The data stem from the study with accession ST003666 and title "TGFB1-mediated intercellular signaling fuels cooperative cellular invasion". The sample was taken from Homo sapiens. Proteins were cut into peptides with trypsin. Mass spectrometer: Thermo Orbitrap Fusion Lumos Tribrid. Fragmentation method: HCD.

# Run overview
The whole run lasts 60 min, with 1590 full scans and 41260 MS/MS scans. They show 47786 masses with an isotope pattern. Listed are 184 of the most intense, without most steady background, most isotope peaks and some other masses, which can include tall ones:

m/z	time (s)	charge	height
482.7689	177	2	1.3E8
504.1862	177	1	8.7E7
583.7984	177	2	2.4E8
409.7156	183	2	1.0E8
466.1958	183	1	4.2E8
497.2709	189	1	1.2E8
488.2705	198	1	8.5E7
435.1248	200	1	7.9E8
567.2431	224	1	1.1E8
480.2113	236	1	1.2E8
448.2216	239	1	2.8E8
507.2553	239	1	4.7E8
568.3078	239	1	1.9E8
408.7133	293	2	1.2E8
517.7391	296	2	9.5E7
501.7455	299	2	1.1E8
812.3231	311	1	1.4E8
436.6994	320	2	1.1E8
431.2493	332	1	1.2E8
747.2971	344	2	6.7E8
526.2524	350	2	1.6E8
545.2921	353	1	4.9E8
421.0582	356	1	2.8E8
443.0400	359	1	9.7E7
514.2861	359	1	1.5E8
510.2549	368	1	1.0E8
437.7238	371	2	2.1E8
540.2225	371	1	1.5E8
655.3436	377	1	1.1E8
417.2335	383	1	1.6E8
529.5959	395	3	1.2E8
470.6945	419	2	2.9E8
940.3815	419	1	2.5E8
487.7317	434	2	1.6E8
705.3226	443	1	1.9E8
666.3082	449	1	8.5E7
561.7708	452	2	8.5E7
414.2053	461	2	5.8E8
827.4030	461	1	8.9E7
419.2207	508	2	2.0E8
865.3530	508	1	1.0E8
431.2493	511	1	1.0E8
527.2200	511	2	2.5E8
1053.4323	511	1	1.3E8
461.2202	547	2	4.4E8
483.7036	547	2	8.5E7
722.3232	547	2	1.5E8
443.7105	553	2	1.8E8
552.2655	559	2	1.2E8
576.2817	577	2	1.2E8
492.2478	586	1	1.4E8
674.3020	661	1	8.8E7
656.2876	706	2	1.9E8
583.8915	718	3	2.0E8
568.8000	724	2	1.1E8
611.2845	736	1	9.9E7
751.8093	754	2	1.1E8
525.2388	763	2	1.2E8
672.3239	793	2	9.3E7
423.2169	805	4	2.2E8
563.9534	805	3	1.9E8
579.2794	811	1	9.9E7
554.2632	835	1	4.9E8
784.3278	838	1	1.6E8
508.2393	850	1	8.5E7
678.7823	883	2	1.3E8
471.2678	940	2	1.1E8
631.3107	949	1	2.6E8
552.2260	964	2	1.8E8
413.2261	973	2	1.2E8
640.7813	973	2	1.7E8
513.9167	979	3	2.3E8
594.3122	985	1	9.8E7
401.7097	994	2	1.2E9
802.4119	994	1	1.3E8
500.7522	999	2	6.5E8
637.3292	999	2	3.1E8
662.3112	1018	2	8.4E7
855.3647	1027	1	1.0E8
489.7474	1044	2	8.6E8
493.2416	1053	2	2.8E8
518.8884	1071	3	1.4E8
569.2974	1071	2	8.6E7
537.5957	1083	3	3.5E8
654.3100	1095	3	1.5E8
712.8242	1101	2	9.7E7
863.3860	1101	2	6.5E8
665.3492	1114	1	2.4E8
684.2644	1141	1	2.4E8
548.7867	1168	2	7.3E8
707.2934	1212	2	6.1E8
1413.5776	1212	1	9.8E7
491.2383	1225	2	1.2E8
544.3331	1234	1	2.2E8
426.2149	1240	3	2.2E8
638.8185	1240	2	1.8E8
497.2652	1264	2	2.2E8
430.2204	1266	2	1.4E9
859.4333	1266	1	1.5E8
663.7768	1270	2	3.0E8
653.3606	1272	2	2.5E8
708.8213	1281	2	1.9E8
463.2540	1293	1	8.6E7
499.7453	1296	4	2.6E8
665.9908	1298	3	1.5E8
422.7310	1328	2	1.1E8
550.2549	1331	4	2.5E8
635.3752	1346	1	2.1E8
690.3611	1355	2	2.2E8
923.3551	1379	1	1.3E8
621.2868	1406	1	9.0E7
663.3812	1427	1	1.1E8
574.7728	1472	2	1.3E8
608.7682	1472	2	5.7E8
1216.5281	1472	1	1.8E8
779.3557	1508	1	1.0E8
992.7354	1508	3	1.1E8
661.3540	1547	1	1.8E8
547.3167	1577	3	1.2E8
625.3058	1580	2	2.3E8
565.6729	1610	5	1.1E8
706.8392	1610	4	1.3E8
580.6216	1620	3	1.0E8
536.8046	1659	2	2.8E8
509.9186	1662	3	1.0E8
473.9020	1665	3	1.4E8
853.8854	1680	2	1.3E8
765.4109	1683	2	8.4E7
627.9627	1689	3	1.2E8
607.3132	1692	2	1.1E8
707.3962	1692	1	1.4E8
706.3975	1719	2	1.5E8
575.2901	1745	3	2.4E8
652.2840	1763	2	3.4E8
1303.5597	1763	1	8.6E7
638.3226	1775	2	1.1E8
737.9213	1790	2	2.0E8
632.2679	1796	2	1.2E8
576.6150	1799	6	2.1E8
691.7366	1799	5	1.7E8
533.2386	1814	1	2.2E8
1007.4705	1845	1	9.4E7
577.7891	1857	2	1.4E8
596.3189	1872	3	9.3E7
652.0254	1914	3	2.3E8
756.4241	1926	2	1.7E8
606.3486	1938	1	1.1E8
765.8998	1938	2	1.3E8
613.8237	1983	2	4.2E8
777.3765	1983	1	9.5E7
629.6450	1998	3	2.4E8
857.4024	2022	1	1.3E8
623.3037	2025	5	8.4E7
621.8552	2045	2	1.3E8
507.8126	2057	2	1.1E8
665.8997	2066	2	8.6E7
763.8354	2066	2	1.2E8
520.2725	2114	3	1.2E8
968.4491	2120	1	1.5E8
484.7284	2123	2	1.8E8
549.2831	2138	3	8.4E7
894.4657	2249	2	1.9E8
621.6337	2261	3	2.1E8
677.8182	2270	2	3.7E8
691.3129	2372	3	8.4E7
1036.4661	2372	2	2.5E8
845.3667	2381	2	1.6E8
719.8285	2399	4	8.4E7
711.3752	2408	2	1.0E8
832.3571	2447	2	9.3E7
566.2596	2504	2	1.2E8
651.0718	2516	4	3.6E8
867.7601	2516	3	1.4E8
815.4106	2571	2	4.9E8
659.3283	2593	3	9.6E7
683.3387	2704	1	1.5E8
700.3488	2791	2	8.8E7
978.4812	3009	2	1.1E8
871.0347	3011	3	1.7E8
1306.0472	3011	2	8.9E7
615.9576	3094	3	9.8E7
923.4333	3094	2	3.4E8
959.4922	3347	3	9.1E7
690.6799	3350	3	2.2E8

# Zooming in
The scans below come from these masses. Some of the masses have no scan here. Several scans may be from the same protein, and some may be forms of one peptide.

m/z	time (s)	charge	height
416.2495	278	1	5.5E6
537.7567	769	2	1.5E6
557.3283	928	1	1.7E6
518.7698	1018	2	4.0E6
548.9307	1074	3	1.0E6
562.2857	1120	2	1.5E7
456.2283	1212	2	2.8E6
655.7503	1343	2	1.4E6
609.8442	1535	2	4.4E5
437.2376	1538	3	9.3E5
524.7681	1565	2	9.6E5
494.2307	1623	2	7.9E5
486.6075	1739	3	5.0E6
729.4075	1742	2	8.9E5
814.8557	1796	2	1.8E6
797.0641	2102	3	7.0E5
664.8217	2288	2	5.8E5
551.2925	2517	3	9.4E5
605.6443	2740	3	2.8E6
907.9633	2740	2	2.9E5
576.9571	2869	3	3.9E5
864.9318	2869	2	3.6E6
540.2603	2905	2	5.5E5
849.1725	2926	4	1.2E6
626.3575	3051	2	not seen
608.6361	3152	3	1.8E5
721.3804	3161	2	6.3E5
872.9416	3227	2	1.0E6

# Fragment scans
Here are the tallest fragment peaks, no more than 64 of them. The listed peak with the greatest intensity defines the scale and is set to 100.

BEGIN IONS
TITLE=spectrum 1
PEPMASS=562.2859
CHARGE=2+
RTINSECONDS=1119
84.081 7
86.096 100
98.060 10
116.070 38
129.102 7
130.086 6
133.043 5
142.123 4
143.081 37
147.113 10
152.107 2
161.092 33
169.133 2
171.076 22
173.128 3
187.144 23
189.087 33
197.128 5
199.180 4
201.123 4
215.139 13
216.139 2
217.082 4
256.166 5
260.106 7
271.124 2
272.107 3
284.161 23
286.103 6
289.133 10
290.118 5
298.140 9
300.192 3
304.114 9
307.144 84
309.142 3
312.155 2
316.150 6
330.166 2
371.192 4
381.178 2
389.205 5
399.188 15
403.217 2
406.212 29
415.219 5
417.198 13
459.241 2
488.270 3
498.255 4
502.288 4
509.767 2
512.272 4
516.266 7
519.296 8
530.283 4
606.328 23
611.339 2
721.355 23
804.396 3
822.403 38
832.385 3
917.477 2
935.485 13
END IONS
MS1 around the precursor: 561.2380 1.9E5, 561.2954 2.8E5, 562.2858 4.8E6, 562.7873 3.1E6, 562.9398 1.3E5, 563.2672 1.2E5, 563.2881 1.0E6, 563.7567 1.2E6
Assigned peaks: 84.081 is immonium K-NH3 | 86.096 is immonium L/I | 129.102 is y1-H2O | 130.086 is y1-NH3 | 133.043 is immonium C(cam) | 147.113 is y1 | 161.092 is a2 | 171.076 is b2-H2O | 173.128 is internal SL-CO | 187.144 is internal TL-CO | 189.087 is b2 | 197.128 is internal TL-H2O | 201.123 is internal SL | 215.139 is internal TL | 217.082 is internal TD | 260.106 is internal VC[Carbamidomethyl] | 284.161 is b3-H2O | 286.103 is internal TDS-H2O | 289.133 is y2-H2O | 290.118 is y2-NH3 | 298.140 is internal DSL-H2O | 300.192 is internal SLV | 304.114 is internal TDS | 307.144 is y2 | 312.155 is internal LTD-H2O | 316.150 is internal DSL | 330.166 is internal LTD | 403.217 is b4 | 406.212 is y3 | 415.219 is internal DSLV | 417.198 is internal LTDS | 459.241 is y8-H2O++ | 509.767 is y9-H2O++ | 519.296 is y4 | 606.328 is y5 | 721.355 is y6 | 804.396 is y7-H2O | 822.403 is y7 | 917.477 is y8-H2O | 935.485 is y8
Top hit: STLTDSLVC[Carbamidomethyl]K
Confidence: high

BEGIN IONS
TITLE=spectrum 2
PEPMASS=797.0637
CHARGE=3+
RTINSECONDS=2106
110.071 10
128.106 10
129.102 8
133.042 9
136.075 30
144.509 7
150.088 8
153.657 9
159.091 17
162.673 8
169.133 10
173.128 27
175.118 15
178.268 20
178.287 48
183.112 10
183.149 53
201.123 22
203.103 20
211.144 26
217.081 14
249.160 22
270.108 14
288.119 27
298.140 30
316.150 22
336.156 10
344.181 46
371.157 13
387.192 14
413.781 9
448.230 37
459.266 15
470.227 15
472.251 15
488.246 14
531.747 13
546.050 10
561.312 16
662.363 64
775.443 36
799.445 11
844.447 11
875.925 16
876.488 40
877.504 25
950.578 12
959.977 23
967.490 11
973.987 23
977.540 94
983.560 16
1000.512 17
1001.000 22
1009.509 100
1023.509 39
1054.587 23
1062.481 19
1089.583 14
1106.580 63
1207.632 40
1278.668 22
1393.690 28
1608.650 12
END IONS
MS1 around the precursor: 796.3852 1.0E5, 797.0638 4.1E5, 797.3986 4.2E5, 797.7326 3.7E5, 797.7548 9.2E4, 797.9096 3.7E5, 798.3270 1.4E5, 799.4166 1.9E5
Assigned peaks: 133.042 is immonium C(cam) | 203.103 is a2 | 344.181 is y3 | 488.246 is b4 | 531.747 is b9++ | 875.925 is b15++ | 973.987 is b17++ | 1023.509 is b18++ | 1054.587 is y10 | 1062.481 is b9
Top hit: ETTRPFSNEC[Carbamidomethyl]LGTTRPVVPID
Confidence: fairly high

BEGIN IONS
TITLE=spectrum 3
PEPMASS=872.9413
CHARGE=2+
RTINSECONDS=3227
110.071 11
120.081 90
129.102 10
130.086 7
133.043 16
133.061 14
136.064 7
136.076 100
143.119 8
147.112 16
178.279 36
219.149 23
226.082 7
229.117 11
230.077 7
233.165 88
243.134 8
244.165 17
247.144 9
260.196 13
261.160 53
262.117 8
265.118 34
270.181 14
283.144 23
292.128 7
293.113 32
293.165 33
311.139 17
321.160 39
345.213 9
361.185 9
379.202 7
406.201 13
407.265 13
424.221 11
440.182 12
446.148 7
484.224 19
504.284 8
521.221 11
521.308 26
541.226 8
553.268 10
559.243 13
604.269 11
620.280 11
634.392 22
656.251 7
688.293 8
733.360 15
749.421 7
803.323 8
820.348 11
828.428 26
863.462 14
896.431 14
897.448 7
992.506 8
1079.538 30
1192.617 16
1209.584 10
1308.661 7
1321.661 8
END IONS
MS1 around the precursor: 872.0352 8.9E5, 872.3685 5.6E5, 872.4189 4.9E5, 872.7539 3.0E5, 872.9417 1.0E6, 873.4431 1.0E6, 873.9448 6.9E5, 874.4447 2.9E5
Assigned peaks: 120.081 is immonium F | 129.102 is y1-H2O | 130.086 is y1-NH3 | 136.076 is immonium Y | 147.112 is y1 | 229.117 is internal DL | 230.077 is internal ND | 233.165 is a2 | 243.134 is internal EL | 260.196 is y2 | 261.160 is b2 | 262.117 is internal NF | 265.118 is internal YE-CO | 283.144 is internal FY-CO | 293.113 is internal YE | 311.139 is internal FY | 407.265 is y3 | 424.221 is b3 | 440.182 is internal FYE | 504.284 is y4-NH3 | 521.308 is y4 | 553.268 is b4 | 634.392 is y5 | 749.421 is y6 | 863.462 is y7 | 992.506 is y8 | 1079.538 is y9 | 1192.617 is y10 | 1321.661 is y11
Top hit: LFYELSENDLNFIK
Confidence: high

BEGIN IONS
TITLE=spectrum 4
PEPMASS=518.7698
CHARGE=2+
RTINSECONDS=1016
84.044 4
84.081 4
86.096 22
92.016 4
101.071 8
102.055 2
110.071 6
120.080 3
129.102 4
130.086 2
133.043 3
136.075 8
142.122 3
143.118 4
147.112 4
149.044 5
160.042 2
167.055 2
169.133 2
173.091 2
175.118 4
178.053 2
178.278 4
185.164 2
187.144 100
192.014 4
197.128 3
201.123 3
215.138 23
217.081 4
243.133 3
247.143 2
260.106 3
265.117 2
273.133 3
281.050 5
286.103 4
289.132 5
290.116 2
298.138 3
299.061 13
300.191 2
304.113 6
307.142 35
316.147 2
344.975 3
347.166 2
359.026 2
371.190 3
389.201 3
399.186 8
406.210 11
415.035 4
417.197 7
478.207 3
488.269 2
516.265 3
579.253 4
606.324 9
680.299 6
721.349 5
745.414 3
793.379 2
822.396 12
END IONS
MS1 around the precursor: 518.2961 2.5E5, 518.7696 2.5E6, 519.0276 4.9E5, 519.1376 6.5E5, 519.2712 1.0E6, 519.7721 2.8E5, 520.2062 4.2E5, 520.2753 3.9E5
Against scan 1, this peptide measures about 87.03 Da lighter. The peaks in common include that scan's y1, y2, y3, y5, y6 and y7.
Assigned peaks: 84.081 is immonium K-NH3 | 86.096 is immonium L/I | 129.102 is y1-H2O | 130.086 is y1-NH3 | 133.043 is immonium C(cam) | 147.112 is y1 | 187.144 is a2 | 197.128 is b2-H2O | 201.123 is internal SL | 215.138 is b2 | 217.081 is internal TD | 260.106 is internal VC[Carbamidomethyl] | 286.103 is internal TDS-H2O | 289.132 is y2-H2O | 290.116 is y2-NH3 | 298.138 is internal DSL-H2O | 300.191 is internal SLV | 304.113 is internal TDS | 307.142 is y2 | 316.147 is internal DSL | 406.210 is y3 | 417.197 is internal LTDS | 606.324 is y5 | 721.349 is y6 | 822.396 is y7
Top hit: TLTDSLVC[Carbamidomethyl]K
Confidence: high

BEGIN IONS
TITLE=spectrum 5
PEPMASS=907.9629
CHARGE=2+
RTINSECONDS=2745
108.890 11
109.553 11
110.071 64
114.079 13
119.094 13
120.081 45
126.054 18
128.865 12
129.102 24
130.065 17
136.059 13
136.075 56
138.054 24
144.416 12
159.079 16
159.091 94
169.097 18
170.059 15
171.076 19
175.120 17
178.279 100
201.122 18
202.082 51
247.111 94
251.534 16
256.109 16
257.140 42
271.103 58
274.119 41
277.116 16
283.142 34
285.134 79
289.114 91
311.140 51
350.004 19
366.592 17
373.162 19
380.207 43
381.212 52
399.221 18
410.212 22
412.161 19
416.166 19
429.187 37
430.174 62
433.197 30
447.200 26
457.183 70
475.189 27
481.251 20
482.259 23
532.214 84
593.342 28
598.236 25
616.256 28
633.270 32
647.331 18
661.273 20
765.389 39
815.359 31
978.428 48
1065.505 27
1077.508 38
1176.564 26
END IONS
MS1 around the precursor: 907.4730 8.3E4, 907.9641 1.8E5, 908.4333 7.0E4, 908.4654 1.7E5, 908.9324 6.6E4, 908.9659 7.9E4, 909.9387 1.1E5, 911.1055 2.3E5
Assigned peaks: 110.071 is immonium H | 120.081 is immonium F | 136.075 is immonium Y | 175.120 is y1 | 283.142 is a2 | 311.140 is b2 | 410.212 is b3 | 593.342 is y5 | 765.389 is y7 | 1065.505 is y9
Top hit: YFVLQVHYGDISAFR
Confidence: fairly high

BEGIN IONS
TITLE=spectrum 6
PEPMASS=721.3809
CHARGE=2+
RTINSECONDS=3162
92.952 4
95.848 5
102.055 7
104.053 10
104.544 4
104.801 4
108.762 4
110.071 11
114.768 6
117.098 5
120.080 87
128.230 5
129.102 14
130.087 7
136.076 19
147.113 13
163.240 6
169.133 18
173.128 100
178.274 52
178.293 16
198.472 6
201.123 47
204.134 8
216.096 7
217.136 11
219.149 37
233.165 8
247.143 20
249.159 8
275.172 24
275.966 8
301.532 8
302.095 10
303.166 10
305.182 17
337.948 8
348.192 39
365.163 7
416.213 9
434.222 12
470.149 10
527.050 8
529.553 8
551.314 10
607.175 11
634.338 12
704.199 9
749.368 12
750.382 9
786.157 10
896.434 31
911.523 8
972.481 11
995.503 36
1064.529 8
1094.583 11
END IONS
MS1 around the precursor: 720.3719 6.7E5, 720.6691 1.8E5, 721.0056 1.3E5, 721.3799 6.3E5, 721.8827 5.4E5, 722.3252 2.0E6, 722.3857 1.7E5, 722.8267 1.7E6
Assigned peaks: 102.055 is immonium E | 120.080 is immonium F | 129.102 is y1-H2O | 130.087 is y1-NH3 | 147.113 is y1 | 173.128 is a2 | 201.123 is b2 | 219.149 is internal FV-CO | 247.143 is internal FV | 305.182 is y3 | 348.192 is b3 | 416.213 is y4-H2O | 434.222 is y4 | 634.338 is y6 | 749.368 is y7 | 896.434 is y8 | 995.503 is y9 | 1094.583 is y10
Top hit: SIFVVFDSIESAK
Confidence: high

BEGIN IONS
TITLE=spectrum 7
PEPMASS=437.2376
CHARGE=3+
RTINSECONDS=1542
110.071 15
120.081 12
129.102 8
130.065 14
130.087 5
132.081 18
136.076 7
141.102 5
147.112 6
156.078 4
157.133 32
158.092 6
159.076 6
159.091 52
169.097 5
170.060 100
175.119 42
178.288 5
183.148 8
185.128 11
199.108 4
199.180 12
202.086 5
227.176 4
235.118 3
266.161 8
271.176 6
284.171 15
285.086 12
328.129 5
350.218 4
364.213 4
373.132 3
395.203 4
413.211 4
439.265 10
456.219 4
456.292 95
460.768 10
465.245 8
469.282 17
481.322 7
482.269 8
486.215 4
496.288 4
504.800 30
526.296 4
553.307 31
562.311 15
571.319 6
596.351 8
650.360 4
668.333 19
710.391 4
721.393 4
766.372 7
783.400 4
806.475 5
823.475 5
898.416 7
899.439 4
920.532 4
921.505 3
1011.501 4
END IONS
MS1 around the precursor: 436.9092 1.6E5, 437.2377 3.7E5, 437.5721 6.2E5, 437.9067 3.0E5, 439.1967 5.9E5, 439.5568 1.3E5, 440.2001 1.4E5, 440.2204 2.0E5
Assigned peaks: 141.102 is internal AP-CO | 157.133 is internal AL-CO | 158.092 is y1-NH3 | 159.091 is immonium W | 169.097 is internal AP | 175.119 is y1 | 185.128 is internal AL | 271.176 is y2-NH3 | 364.213 is y6++ | 439.265 is y4-NH3 | 456.292 is y4 | 460.768 is y8-NH3++ | 469.282 is y8++ | 482.269 is internal PLRD | 496.288 is y9-NH3++ | 504.800 is y9++ | 553.307 is y5-H2O | 562.311 is y10++ | 571.319 is y5 | 650.360 is internal PLRDPA | 710.391 is y6-NH3 | 823.475 is y7-NH3 | 920.532 is y8-NH3
Top hit: WDAPLRDPALR
Confidence: high

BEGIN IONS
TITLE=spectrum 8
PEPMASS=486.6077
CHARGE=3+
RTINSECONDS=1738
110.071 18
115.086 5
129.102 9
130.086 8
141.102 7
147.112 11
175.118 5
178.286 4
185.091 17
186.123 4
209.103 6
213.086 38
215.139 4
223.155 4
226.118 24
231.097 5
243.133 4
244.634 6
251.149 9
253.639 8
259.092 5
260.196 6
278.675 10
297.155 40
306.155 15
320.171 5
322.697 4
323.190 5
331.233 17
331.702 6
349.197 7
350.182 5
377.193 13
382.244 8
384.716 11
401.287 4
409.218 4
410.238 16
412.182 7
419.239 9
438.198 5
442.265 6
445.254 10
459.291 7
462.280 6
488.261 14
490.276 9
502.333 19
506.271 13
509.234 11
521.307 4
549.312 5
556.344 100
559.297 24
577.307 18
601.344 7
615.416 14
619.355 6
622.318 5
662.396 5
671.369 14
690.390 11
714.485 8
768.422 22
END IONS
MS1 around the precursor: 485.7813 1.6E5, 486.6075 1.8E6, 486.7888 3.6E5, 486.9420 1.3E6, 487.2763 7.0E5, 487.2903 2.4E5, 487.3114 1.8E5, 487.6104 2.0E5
Assigned peaks: 110.071 is immonium H | 129.102 is y1-H2O | 130.086 is y1-NH3 | 141.102 is a2 | 147.112 is y1 | 185.091 is internal PD-CO | 209.103 is internal AH | 213.086 is internal PD | 223.155 is internal HL-CO | 226.118 is internal PQ | 251.149 is internal HL | 260.196 is y2 | 278.675 is y5++ | 297.155 is internal PQA | 306.155 is internal PAH | 331.233 is y3 | 349.197 is a4 | 377.193 is b4 | 384.716 is y7++ | 409.218 is internal AHLS | 410.238 is internal PQAL | 412.182 is internal DPQA | 419.239 is internal PAHL | 438.198 is internal PDPQ | 442.265 is y4-NH3 | 459.291 is y4 | 462.280 is a5 | 490.276 is b5 | 506.271 is internal PAHLS | 509.234 is internal PDPQA | 549.312 is a6 | 556.344 is y5 | 559.297 is b6-H2O | 577.307 is b6 | 619.355 is internal PAHLSL | 622.318 is internal PDPQAL | 662.396 is a7 | 671.369 is y6 | 690.390 is b7 | 768.422 is y7
Top hit: APAHLSLPDPQALK
Confidence: high

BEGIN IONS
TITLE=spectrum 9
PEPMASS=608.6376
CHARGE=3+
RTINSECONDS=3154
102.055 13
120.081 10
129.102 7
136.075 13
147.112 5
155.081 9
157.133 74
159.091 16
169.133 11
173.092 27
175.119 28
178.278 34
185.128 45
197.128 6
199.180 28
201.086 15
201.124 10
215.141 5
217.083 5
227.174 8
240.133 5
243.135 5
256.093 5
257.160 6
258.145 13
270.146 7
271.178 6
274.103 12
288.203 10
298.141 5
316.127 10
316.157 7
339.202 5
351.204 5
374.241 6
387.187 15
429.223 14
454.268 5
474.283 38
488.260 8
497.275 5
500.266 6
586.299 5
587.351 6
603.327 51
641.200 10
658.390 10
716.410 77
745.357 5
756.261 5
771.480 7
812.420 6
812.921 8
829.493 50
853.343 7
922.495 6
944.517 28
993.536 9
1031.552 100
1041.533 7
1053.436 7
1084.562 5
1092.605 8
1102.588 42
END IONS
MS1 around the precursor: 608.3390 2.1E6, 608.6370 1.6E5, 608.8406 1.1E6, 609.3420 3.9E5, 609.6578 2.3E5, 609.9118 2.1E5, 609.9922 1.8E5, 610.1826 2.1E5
Assigned peaks: 102.055 is immonium E | 129.102 is y1-H2O | 147.112 is y1 | 173.092 is a2 | 201.086 is b2 | 257.160 is y2-H2O | 258.145 is y2-NH3 | 374.241 is y3 | 488.260 is y9-H2O++ | 497.275 is y9++ | 587.351 is y5 | 658.390 is y6 | 771.480 is y7 | 812.420 is y15++ | 812.921 is y15++ 13C | 922.495 is y8 | 993.536 is y9 | 1053.436 is b10 | 1092.605 is y10
Top hit: AESESDLVAEIANVVQK, carrying a sodium ion in place of a proton (+21.982 Da) at an undetermined site
Confidence: low

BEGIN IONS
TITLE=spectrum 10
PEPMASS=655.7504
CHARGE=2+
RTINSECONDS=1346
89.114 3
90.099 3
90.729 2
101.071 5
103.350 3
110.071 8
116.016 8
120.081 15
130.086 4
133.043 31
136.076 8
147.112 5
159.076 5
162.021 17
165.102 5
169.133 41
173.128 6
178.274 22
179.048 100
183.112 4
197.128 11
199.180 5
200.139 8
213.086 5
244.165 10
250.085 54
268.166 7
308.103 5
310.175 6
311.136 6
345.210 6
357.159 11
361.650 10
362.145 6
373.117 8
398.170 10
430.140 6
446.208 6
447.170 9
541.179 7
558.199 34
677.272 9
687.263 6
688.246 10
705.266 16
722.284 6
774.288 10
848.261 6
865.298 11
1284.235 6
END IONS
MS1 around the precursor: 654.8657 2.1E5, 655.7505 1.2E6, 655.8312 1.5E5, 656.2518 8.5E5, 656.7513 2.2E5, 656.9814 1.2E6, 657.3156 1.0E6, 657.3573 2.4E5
Assigned peaks: 101.071 is immonium Q | 120.081 is immonium F | 133.043 is a1 | 169.133 is internal PV-CO | 179.048 is y1 | 197.128 is internal PV | 213.086 is internal PD | 250.085 is y2 | 268.166 is internal PVA | 357.159 is internal C[Carbamidomethyl]PV | 373.117 is b3 | 398.170 is internal PDGQ | 430.140 is b4 | 446.208 is y4 | 558.199 is b5 | 677.272 is a6 | 687.263 is b6-H2O | 688.246 is b6-NH3 | 705.266 is b6 | 865.298 is b7
Top hit: C[Carbamidomethyl]PDGQFC[Carbamidomethyl]PVAC[Carbamidomethyl]
Confidence: high

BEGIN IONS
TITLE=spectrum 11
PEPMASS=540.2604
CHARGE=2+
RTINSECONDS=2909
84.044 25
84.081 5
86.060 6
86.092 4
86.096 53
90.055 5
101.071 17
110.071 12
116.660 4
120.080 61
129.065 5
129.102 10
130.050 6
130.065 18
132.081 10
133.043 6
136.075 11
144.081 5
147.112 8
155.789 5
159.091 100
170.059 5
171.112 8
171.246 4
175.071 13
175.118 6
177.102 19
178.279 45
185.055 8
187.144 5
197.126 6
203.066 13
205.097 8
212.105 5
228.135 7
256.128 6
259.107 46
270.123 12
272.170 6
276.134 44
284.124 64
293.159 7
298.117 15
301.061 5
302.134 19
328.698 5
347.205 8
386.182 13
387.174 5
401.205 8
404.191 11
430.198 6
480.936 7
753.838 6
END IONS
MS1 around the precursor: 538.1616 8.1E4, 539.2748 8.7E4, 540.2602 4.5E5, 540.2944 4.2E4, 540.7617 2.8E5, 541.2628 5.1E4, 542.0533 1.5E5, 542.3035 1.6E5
Assigned peaks: 84.044 is immonium Q-NH3 | 90.055 is y1 | 101.071 is immonium Q | 120.080 is immonium F | 129.065 is internal AG | 159.091 is immonium W | 171.112 is internal VA | 175.071 is a2 | 177.102 is internal GF-CO | 185.055 is b2-H2O | 203.066 is b2 | 205.097 is internal GF | 228.135 is internal VAG | 276.134 is y2 | 284.124 is b3-H2O | 302.134 is b3 | 386.182 is y3-H2O | 401.205 is b4 | 404.191 is y3
Top hit: DSVVAGFQWA
Confidence: high

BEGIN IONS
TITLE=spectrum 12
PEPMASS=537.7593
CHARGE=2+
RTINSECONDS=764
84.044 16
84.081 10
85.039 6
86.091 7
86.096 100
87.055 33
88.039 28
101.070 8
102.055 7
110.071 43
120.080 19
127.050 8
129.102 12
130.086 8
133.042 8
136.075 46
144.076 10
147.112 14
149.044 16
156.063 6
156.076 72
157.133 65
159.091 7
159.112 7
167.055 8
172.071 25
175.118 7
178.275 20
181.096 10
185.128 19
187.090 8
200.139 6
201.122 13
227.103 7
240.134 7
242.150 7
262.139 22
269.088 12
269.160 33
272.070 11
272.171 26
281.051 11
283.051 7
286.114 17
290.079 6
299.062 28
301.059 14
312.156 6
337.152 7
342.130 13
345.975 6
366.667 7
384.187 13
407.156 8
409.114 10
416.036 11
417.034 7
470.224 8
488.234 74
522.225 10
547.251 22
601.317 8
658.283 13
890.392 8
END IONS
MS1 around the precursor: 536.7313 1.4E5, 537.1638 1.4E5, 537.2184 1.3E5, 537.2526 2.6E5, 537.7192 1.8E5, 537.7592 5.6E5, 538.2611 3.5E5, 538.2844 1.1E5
Assigned peaks: 84.044 is immonium E-H2O | 84.081 is immonium K-NH3 | 86.096 is immonium L/I | 88.039 is immonium D | 102.055 is immonium E | 129.102 is y1-H2O | 130.086 is y1-NH3 | 133.042 is immonium C(cam) | 147.112 is y1 | 157.133 is a2 | 185.128 is b2 | 262.139 is y2 | 342.130 is internal PED | 470.224 is y4-H2O | 488.234 is y4 | 601.317 is y5 | 890.392 is y7
Top hit: ALEC[Carbamidomethyl]LPEDK
Confidence: high

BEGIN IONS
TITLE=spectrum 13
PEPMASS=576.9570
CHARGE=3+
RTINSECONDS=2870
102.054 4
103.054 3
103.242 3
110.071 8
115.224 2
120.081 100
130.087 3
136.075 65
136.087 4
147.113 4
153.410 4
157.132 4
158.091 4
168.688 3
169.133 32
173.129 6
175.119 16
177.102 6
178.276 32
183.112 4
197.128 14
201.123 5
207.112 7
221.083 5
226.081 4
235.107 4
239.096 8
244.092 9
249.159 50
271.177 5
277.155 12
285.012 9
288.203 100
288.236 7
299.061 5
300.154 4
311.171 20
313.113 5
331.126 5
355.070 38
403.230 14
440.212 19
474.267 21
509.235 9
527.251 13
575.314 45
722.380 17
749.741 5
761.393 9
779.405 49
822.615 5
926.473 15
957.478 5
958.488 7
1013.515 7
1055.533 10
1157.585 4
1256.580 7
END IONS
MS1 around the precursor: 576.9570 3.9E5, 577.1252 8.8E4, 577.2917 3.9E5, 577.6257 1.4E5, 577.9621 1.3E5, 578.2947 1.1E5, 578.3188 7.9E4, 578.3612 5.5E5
Assigned peaks: 102.054 is immonium E | 120.081 is immonium F | 136.075 is immonium Y | 158.091 is y1-NH3 | 169.133 is internal PV-CO | 175.119 is y1 | 197.128 is internal PV | 207.112 is internal SF-CO | 226.081 is internal NE-H2O | 235.107 is internal SF | 244.092 is internal NE | 249.159 is a2 | 271.177 is y2-NH3 | 277.155 is b2 | 288.203 is y2 | 300.154 is internal ADL | 311.171 is internal PVN | 313.113 is internal NES-H2O | 331.126 is internal NES | 403.230 is y3 | 440.212 is internal PVNE | 474.267 is y4 | 575.314 is y5 | 722.380 is y6 | 761.393 is y7-H2O | 779.405 is y7 | 926.473 is y8 | 1256.580 is y11
Top hit: YLPVNESFGFTADLR
Confidence: high

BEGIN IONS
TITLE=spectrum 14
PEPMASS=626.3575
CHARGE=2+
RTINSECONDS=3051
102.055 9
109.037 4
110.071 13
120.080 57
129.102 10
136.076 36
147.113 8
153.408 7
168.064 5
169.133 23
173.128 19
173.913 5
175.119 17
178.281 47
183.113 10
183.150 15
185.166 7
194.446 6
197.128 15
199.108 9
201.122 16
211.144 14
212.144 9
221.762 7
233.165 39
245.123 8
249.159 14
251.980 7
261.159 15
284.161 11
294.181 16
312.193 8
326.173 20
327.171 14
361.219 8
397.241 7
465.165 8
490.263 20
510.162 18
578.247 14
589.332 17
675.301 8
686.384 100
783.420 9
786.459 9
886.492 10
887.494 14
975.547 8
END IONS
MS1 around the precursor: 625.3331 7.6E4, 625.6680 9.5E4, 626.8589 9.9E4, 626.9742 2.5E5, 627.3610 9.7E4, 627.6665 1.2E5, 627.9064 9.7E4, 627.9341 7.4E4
Assigned peaks: no ion series assigned
Top hit: no peptide assigned
Part of the spectrum fits: LFDSDPITVTVPVEVSR (3+), giving 175.119 is y1 | 261.159 is b2 | 361.219 is y3 | 490.263 is y4 | 578.247 is b5 | 589.332 is y5 | 675.301 is b6 | 686.384 is y6

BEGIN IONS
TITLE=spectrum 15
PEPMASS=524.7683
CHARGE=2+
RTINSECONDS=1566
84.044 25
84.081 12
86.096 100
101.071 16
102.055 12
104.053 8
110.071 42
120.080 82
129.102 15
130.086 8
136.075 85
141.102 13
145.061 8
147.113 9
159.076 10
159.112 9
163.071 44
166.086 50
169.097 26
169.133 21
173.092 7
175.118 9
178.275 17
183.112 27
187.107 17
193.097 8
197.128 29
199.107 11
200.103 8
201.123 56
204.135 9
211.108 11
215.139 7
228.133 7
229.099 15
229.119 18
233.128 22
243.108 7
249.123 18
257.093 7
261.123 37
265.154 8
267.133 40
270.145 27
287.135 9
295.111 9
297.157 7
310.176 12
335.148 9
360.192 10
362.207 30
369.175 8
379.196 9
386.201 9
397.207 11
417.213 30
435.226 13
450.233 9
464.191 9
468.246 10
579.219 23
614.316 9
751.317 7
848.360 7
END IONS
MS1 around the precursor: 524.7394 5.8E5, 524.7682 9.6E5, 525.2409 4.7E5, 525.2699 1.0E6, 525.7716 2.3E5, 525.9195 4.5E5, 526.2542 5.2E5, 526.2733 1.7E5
Assigned peaks: 84.044 is immonium E-H2O | 101.071 is immonium Q | 102.055 is a1 | 120.080 is immonium F | 166.086 is y1 | 201.123 is a2 | 211.108 is b2-H2O | 229.119 is b2 | 249.123 is y2-H2O | 267.133 is y2 | 270.145 is internal PAT | 287.135 is internal SAQ | 297.157 is internal AQP | 310.176 is b3-H2O | 386.201 is internal VSAQ | 397.207 is b4-H2O | 417.213 is y4-H2O | 435.226 is y4 | 468.246 is b5-H2O | 614.316 is b6
Top hit: EVVSAQPATF
Confidence: medium

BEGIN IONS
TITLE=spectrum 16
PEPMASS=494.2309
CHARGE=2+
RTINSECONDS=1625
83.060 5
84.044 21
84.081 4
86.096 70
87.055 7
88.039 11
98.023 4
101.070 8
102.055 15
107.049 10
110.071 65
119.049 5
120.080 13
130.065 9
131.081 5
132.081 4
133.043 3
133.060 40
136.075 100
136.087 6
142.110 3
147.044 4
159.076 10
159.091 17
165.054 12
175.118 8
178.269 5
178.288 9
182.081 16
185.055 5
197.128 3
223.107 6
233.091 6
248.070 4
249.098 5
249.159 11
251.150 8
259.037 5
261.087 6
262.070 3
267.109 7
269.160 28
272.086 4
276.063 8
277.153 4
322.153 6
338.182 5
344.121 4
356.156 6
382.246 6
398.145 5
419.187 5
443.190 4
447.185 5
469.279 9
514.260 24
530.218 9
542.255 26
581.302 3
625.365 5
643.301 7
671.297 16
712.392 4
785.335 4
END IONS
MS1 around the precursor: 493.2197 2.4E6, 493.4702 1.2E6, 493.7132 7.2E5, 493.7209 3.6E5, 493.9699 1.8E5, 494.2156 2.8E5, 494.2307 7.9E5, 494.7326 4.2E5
Assigned peaks: 86.096 is immonium L/I | 88.039 is a1 | 110.071 is immonium H | 133.043 is immonium C(cam) | 248.070 is a2 | 251.150 is y2-H2O | 269.160 is y2 | 276.063 is b2 | 338.182 is internal SLH | 382.246 is y3 | 469.279 is y4 | 625.365 is y6 | 712.392 is y7
Top hit: DC[Carbamidomethyl]SGVSLHL
Confidence: medium

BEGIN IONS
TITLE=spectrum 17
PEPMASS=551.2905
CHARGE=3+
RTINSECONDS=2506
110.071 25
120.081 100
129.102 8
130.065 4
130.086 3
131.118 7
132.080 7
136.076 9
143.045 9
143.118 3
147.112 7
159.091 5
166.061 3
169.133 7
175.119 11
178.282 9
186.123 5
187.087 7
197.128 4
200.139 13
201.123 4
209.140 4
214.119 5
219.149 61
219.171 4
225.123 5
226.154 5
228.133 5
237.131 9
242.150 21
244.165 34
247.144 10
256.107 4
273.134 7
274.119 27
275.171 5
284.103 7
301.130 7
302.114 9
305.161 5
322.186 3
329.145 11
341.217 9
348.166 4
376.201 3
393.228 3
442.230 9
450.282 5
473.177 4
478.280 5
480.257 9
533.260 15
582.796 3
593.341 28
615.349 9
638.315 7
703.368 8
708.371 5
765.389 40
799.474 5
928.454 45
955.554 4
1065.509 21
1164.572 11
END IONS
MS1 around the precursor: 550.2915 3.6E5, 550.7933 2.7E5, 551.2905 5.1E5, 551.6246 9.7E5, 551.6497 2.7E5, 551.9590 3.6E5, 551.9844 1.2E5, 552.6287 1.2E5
Relative to scan 5, the neutral mass is about 163.06 Da lighter. Shared peaks include scan 5's y1, y5, y7 and y9. Moved by the same mass: scan 5's b3 to 247.144 (b2 here).
Assigned peaks: 110.071 is immonium H | 120.081 is immonium F | 136.076 is immonium Y | 175.119 is y1 | 200.139 is internal QV-CO | 201.123 is internal IS | 219.149 is a2 | 228.133 is internal QV | 242.150 is internal LQ | 247.144 is b2 | 273.134 is internal HY-CO | 301.130 is internal HY | 305.161 is y2-NH3 | 322.186 is y2 | 341.217 is internal VLQ | 376.201 is y3-NH3 | 393.228 is y3 | 473.177 is internal HYGD | 478.280 is internal LQVH | 480.257 is y4 | 533.260 is y9++ | 582.796 is y10++ | 593.341 is y5 | 638.315 is y11-NH3++ | 703.368 is y12++ | 708.371 is y6 | 765.389 is y7 | 928.454 is y8 | 1065.509 is y9 | 1164.572 is y10
Top hit: FVLQVHYGDISAFR
Confidence: high

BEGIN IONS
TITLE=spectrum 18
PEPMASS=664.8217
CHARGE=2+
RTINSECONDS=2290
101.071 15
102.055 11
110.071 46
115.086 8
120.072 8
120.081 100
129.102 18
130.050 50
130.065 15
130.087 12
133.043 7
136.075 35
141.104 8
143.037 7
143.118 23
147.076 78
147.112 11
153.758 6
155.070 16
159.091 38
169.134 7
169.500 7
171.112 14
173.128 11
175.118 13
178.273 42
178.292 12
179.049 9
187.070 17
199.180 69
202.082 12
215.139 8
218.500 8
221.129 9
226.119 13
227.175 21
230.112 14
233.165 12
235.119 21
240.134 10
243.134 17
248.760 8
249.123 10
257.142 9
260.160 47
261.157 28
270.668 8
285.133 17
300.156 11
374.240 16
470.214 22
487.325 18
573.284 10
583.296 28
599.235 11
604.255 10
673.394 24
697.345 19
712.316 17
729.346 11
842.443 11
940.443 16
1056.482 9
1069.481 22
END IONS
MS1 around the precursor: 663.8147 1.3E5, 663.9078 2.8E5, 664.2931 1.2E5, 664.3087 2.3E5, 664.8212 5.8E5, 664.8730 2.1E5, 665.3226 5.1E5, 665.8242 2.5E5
Assigned peaks: 101.071 is immonium Q | 102.055 is immonium E | 110.071 is immonium H | 120.081 is immonium F | 130.050 is y1-NH3 | 143.118 is internal LG-CO | 147.076 is y1 | 159.091 is immonium W | 171.112 is internal LG | 187.070 is internal GE | 243.134 is y2-NH3 | 257.142 is a2 | 260.160 is y2 | 285.133 is b2 | 300.156 is internal GEL | 470.214 is b4 | 583.296 is b5 | 697.345 is b7 | 940.443 is b9 | 1069.481 is b10
Top hit: HFNALGGWGELQ
Confidence: high

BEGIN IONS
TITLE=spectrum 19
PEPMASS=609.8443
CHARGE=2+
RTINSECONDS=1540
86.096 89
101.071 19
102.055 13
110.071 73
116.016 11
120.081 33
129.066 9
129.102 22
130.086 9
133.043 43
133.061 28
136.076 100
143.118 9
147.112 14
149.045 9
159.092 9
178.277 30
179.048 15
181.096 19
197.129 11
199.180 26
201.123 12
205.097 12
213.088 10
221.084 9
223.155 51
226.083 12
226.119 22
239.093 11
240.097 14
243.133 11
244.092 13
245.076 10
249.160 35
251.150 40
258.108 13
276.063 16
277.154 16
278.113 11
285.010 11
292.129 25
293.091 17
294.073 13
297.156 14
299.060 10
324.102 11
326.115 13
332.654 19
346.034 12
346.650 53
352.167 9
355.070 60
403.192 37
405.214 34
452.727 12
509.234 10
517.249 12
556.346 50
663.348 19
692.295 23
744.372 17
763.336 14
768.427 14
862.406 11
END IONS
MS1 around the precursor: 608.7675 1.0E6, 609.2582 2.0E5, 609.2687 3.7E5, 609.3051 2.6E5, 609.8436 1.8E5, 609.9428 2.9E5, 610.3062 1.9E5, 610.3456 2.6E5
Assigned peaks: 86.096 is immonium L/I | 101.071 is immonium Q | 110.071 is immonium H | 129.102 is y1-H2O | 130.086 is y1-NH3 | 147.112 is y1 | 223.155 is a2 | 251.150 is b2 | 297.156 is internal PQA | 509.234 is internal PDPQA | 556.346 is y5 | 663.348 is b6 | 768.427 is y7
Top hit: HLSLPDPQALK
Confidence: very low

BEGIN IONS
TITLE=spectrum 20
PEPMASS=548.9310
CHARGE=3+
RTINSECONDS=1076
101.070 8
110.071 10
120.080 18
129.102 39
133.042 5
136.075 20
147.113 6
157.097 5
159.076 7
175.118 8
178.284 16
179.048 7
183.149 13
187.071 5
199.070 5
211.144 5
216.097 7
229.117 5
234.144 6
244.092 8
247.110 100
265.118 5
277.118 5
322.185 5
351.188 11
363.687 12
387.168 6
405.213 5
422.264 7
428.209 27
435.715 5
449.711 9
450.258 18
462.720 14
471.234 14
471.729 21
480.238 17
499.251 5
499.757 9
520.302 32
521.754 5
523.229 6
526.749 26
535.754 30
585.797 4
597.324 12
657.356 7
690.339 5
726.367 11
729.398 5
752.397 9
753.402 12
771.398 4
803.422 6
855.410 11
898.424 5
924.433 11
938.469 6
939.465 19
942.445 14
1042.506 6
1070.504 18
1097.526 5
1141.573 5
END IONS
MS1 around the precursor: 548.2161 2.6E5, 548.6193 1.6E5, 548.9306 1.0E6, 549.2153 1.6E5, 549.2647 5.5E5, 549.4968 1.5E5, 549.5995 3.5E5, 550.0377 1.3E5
Assigned peaks: 101.070 is immonium Q | 110.071 is immonium H | 120.080 is immonium F | 159.076 is internal GT | 216.097 is internal SQ | 247.110 is y2 | 277.118 is internal FE | 351.188 is b3 | 363.687 is b6++ | 387.168 is y4-H2O | 422.264 is a4 | 428.209 is b7++ | 450.258 is b4 | 462.720 is b8-H2O++ | 471.729 is b8++ | 526.749 is b9-H2O++ | 535.754 is b9++ | 597.324 is b5 | 726.367 is b6 | 855.410 is b7 | 924.433 is b8-H2O | 942.445 is b8 | 1042.506 is a9 | 1070.504 is b9
Top hit: RGHVFEESQVAGTPM
Confidence: high

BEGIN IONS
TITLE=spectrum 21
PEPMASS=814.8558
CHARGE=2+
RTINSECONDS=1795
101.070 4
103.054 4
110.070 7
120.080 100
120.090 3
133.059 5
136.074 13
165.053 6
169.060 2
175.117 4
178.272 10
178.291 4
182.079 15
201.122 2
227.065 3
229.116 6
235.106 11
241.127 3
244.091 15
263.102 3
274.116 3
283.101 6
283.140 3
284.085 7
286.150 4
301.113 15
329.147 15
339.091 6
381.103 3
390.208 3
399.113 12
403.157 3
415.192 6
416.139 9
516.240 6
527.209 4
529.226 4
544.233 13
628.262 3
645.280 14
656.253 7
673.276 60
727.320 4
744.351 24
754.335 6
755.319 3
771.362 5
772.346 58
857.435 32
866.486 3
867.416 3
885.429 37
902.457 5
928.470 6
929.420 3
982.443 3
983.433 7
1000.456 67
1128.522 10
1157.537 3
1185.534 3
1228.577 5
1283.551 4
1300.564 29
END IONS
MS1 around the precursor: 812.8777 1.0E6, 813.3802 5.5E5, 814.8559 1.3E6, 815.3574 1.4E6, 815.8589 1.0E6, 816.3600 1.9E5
Assigned peaks: 101.070 is immonium Q | 120.080 is immonium F | 136.074 is immonium Y | 182.079 is y1 | 201.122 is internal EV-CO | 229.116 is internal EV | 235.106 is internal DF-CO | 244.091 is internal DQ | 263.102 is internal DF | 286.150 is b2 | 301.113 is internal DQG | 329.147 is y2 | 415.192 is b3 | 416.139 is internal DQGD | 516.240 is a4 | 527.209 is b4-NH3 | 544.233 is b4 | 645.280 is a5 | 656.253 is b5-NH3 | 673.276 is b5 | 744.351 is a6 | 754.335 is b6-H2O | 755.319 is b6-NH3 | 772.346 is b6 | 857.435 is a7 | 867.416 is b7-H2O | 885.429 is b7 | 982.443 is b8-H2O | 983.433 is b8-NH3 | 1000.456 is b8 | 1128.522 is b9 | 1157.537 is a10 | 1185.534 is b10 | 1300.564 is b11
Top hit: REEEEVLDQGDFY
Confidence: high

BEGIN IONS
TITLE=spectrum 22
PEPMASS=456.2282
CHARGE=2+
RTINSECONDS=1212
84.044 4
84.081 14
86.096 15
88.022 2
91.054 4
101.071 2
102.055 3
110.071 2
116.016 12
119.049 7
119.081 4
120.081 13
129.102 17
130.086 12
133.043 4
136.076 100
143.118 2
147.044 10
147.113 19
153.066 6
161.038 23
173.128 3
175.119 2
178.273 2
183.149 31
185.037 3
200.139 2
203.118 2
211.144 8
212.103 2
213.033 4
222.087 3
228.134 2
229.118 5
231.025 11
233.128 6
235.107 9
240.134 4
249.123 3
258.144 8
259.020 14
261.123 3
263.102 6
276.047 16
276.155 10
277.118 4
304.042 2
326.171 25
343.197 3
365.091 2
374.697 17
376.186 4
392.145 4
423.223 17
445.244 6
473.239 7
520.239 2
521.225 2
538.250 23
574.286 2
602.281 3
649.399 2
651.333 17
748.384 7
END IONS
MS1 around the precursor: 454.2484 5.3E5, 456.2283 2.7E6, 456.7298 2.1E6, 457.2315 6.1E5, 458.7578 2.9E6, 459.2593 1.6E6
Assigned peaks: 84.044 is immonium E-H2O | 84.081 is immonium K-NH3 | 86.096 is immonium L/I | 102.055 is immonium E | 120.081 is immonium F | 129.102 is y1-H2O | 130.086 is y1-NH3 | 136.076 is immonium Y | 147.113 is y1 | 183.149 is internal PI-CO | 211.144 is internal PI | 229.118 is internal ID | 233.128 is a2 | 235.107 is internal DF-CO | 249.123 is internal FE-CO | 258.144 is y2-H2O | 261.123 is b2 | 263.102 is internal DF | 276.155 is y2 | 277.118 is internal FE | 326.171 is y5++ | 374.697 is y6++ | 376.186 is internal IDF | 392.145 is internal DFE | 423.223 is y3 | 473.239 is internal PIDF | 520.239 is y4-H2O | 521.225 is y4-NH3 | 538.250 is y4 | 602.281 is internal PIDFE | 651.333 is y5 | 748.384 is y6
Top hit: YPIDFEK
Confidence: high

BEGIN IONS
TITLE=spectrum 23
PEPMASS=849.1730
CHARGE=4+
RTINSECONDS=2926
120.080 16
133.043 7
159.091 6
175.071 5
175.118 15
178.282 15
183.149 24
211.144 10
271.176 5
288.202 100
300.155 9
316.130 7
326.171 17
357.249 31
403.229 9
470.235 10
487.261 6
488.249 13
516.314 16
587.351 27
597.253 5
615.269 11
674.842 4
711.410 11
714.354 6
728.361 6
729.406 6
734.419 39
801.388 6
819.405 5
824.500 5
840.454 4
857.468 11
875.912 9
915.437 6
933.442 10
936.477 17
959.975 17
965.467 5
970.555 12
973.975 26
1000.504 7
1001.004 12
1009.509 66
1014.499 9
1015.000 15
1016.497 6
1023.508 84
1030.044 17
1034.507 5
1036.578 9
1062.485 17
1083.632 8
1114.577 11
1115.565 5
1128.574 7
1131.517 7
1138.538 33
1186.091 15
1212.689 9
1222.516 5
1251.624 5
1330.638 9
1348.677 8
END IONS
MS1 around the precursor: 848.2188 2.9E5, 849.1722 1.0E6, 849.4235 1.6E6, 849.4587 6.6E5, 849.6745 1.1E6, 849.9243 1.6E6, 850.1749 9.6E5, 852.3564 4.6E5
Against scan 2, this peptide measures about 1004.49 Da heavier. Recurring here: that scan's b4, b9, b15++ and b17++. Shifted by that mass: that scan's y3 to 1348.677 (y12 here).
Assigned peaks: 120.080 is immonium F | 133.043 is immonium C(cam) | 175.071 is internal SS | 175.118 is y1 | 183.149 is internal PI-CO | 211.144 is internal PI | 271.176 is y2-NH3 | 288.202 is y2 | 300.155 is internal ALD | 326.171 is internal PID | 403.229 is y3 | 470.235 is b4-H2O | 488.249 is b4 | 516.314 is y4 | 587.351 is y5 | 674.842 is y12++ | 714.354 is b6-H2O | 734.419 is y6 | 801.388 is b7-H2O | 819.405 is b7 | 875.912 is b15++ | 915.437 is b8-H2O | 933.442 is b8 | 936.477 is y8 | 965.467 is b17-NH3++ | 973.975 is b17++ | 1014.499 is b18-H2O++ | 1015.000 is b18-NH3++ | 1023.508 is y9 | 1030.044 is y19++ | 1062.485 is b9 | 1128.574 is b20++ | 1138.538 is y10 | 1186.091 is b21++ | 1222.516 is b10 | 1251.624 is y11 | 1330.638 is b24++ | 1348.677 is y12
Top hit: ETTRPFSNEC[Carbamidomethyl]LGTTRPVVPIDSSDFALDIR
Confidence: high

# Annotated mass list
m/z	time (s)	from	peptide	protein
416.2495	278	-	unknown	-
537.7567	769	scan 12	ALEC[Carbamidomethyl]LPEDK	UBA1
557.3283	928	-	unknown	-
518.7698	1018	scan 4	TLTDSLVC[Carbamidomethyl]K	EEF2
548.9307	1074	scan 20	RGHVFEESQVAGTPM	EEF2
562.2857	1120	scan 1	STLTDSLVC[Carbamidomethyl]K	EEF2
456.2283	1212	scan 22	YPIDFEK	UBA1
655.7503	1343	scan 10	C[Carbamidomethyl]PDGQFC[Carbamidomethyl]PVAC[Carbamidomethyl]	GRN
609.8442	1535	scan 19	HLSLPDPQALK (only a guess)	GRN, if the peptide is right
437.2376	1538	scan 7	WDAPLRDPALR	GRN
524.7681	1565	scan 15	EVVSAQPATF (uncertain)	GRN, if the peptide is right
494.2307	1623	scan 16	DC[Carbamidomethyl]SGVSLHL (uncertain)	PAM, if the peptide is right
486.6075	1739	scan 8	APAHLSLPDPQALK	GRN
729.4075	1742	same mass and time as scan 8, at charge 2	APAHLSLPDPQALK	GRN
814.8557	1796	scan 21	REEEEVLDQGDFY	PAM
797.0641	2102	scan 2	ETTRPFSNEC[Carbamidomethyl]LGTTRPVVPID	PAM
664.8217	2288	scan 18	HFNALGGWGELQ	LTA4H
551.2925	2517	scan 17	FVLQVHYGDISAFR	PAM
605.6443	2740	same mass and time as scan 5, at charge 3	YFVLQVHYGDISAFR	PAM
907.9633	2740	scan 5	YFVLQVHYGDISAFR	PAM
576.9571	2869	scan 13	YLPVNESFGFTADLR	EEF2
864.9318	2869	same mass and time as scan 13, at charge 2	YLPVNESFGFTADLR	EEF2
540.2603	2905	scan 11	DSVVAGFQWA	EEF2
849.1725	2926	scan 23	ETTRPFSNEC[Carbamidomethyl]LGTTRPVVPIDSSDFALDIR	PAM
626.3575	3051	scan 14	unknown	-
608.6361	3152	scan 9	AESESDLVAEIANVVQK and a sodium ion in place of a proton (+21.982 Da), position not fixed by the fragments (only a guess)	PAM, if the peptide is right
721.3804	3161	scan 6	SIFVVFDSIESAK	SSB
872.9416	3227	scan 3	LFYELSENDLNFIK	EEF2

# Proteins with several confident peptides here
- Scans 1, 3, 4, 11, 13 and 20: 6 peptides of Elongation factor 2 (EEF2, P13639). These scans cover residues 33-42, 77-90, 677-686, 767-781 and 787-801 of its 858 residues.
- Scans 2, 5, 17, 21 and 23: 5 peptides of Peptidyl-glycine alpha-amidating monooxygenase (PAM, P19021). These scans cover residues 33-62, 161-175 and 379-391 of its 973 residues. Scans 9 and 16 may belong here too.
- Scans 7, 8 and 10: 3 peptides of Progranulin (GRN, P28799). These scans cover residues 20-30, 348-361 and 580-590 of its 593 residues. Scans 15 and 19 may belong here too.
- Scans 12 and 22: 2 peptides of Ubiquitin-like modifier-activating enzyme 1 (UBA1, P22314). These scans cover residues 428-436 and 845-851 of its 1058 residues.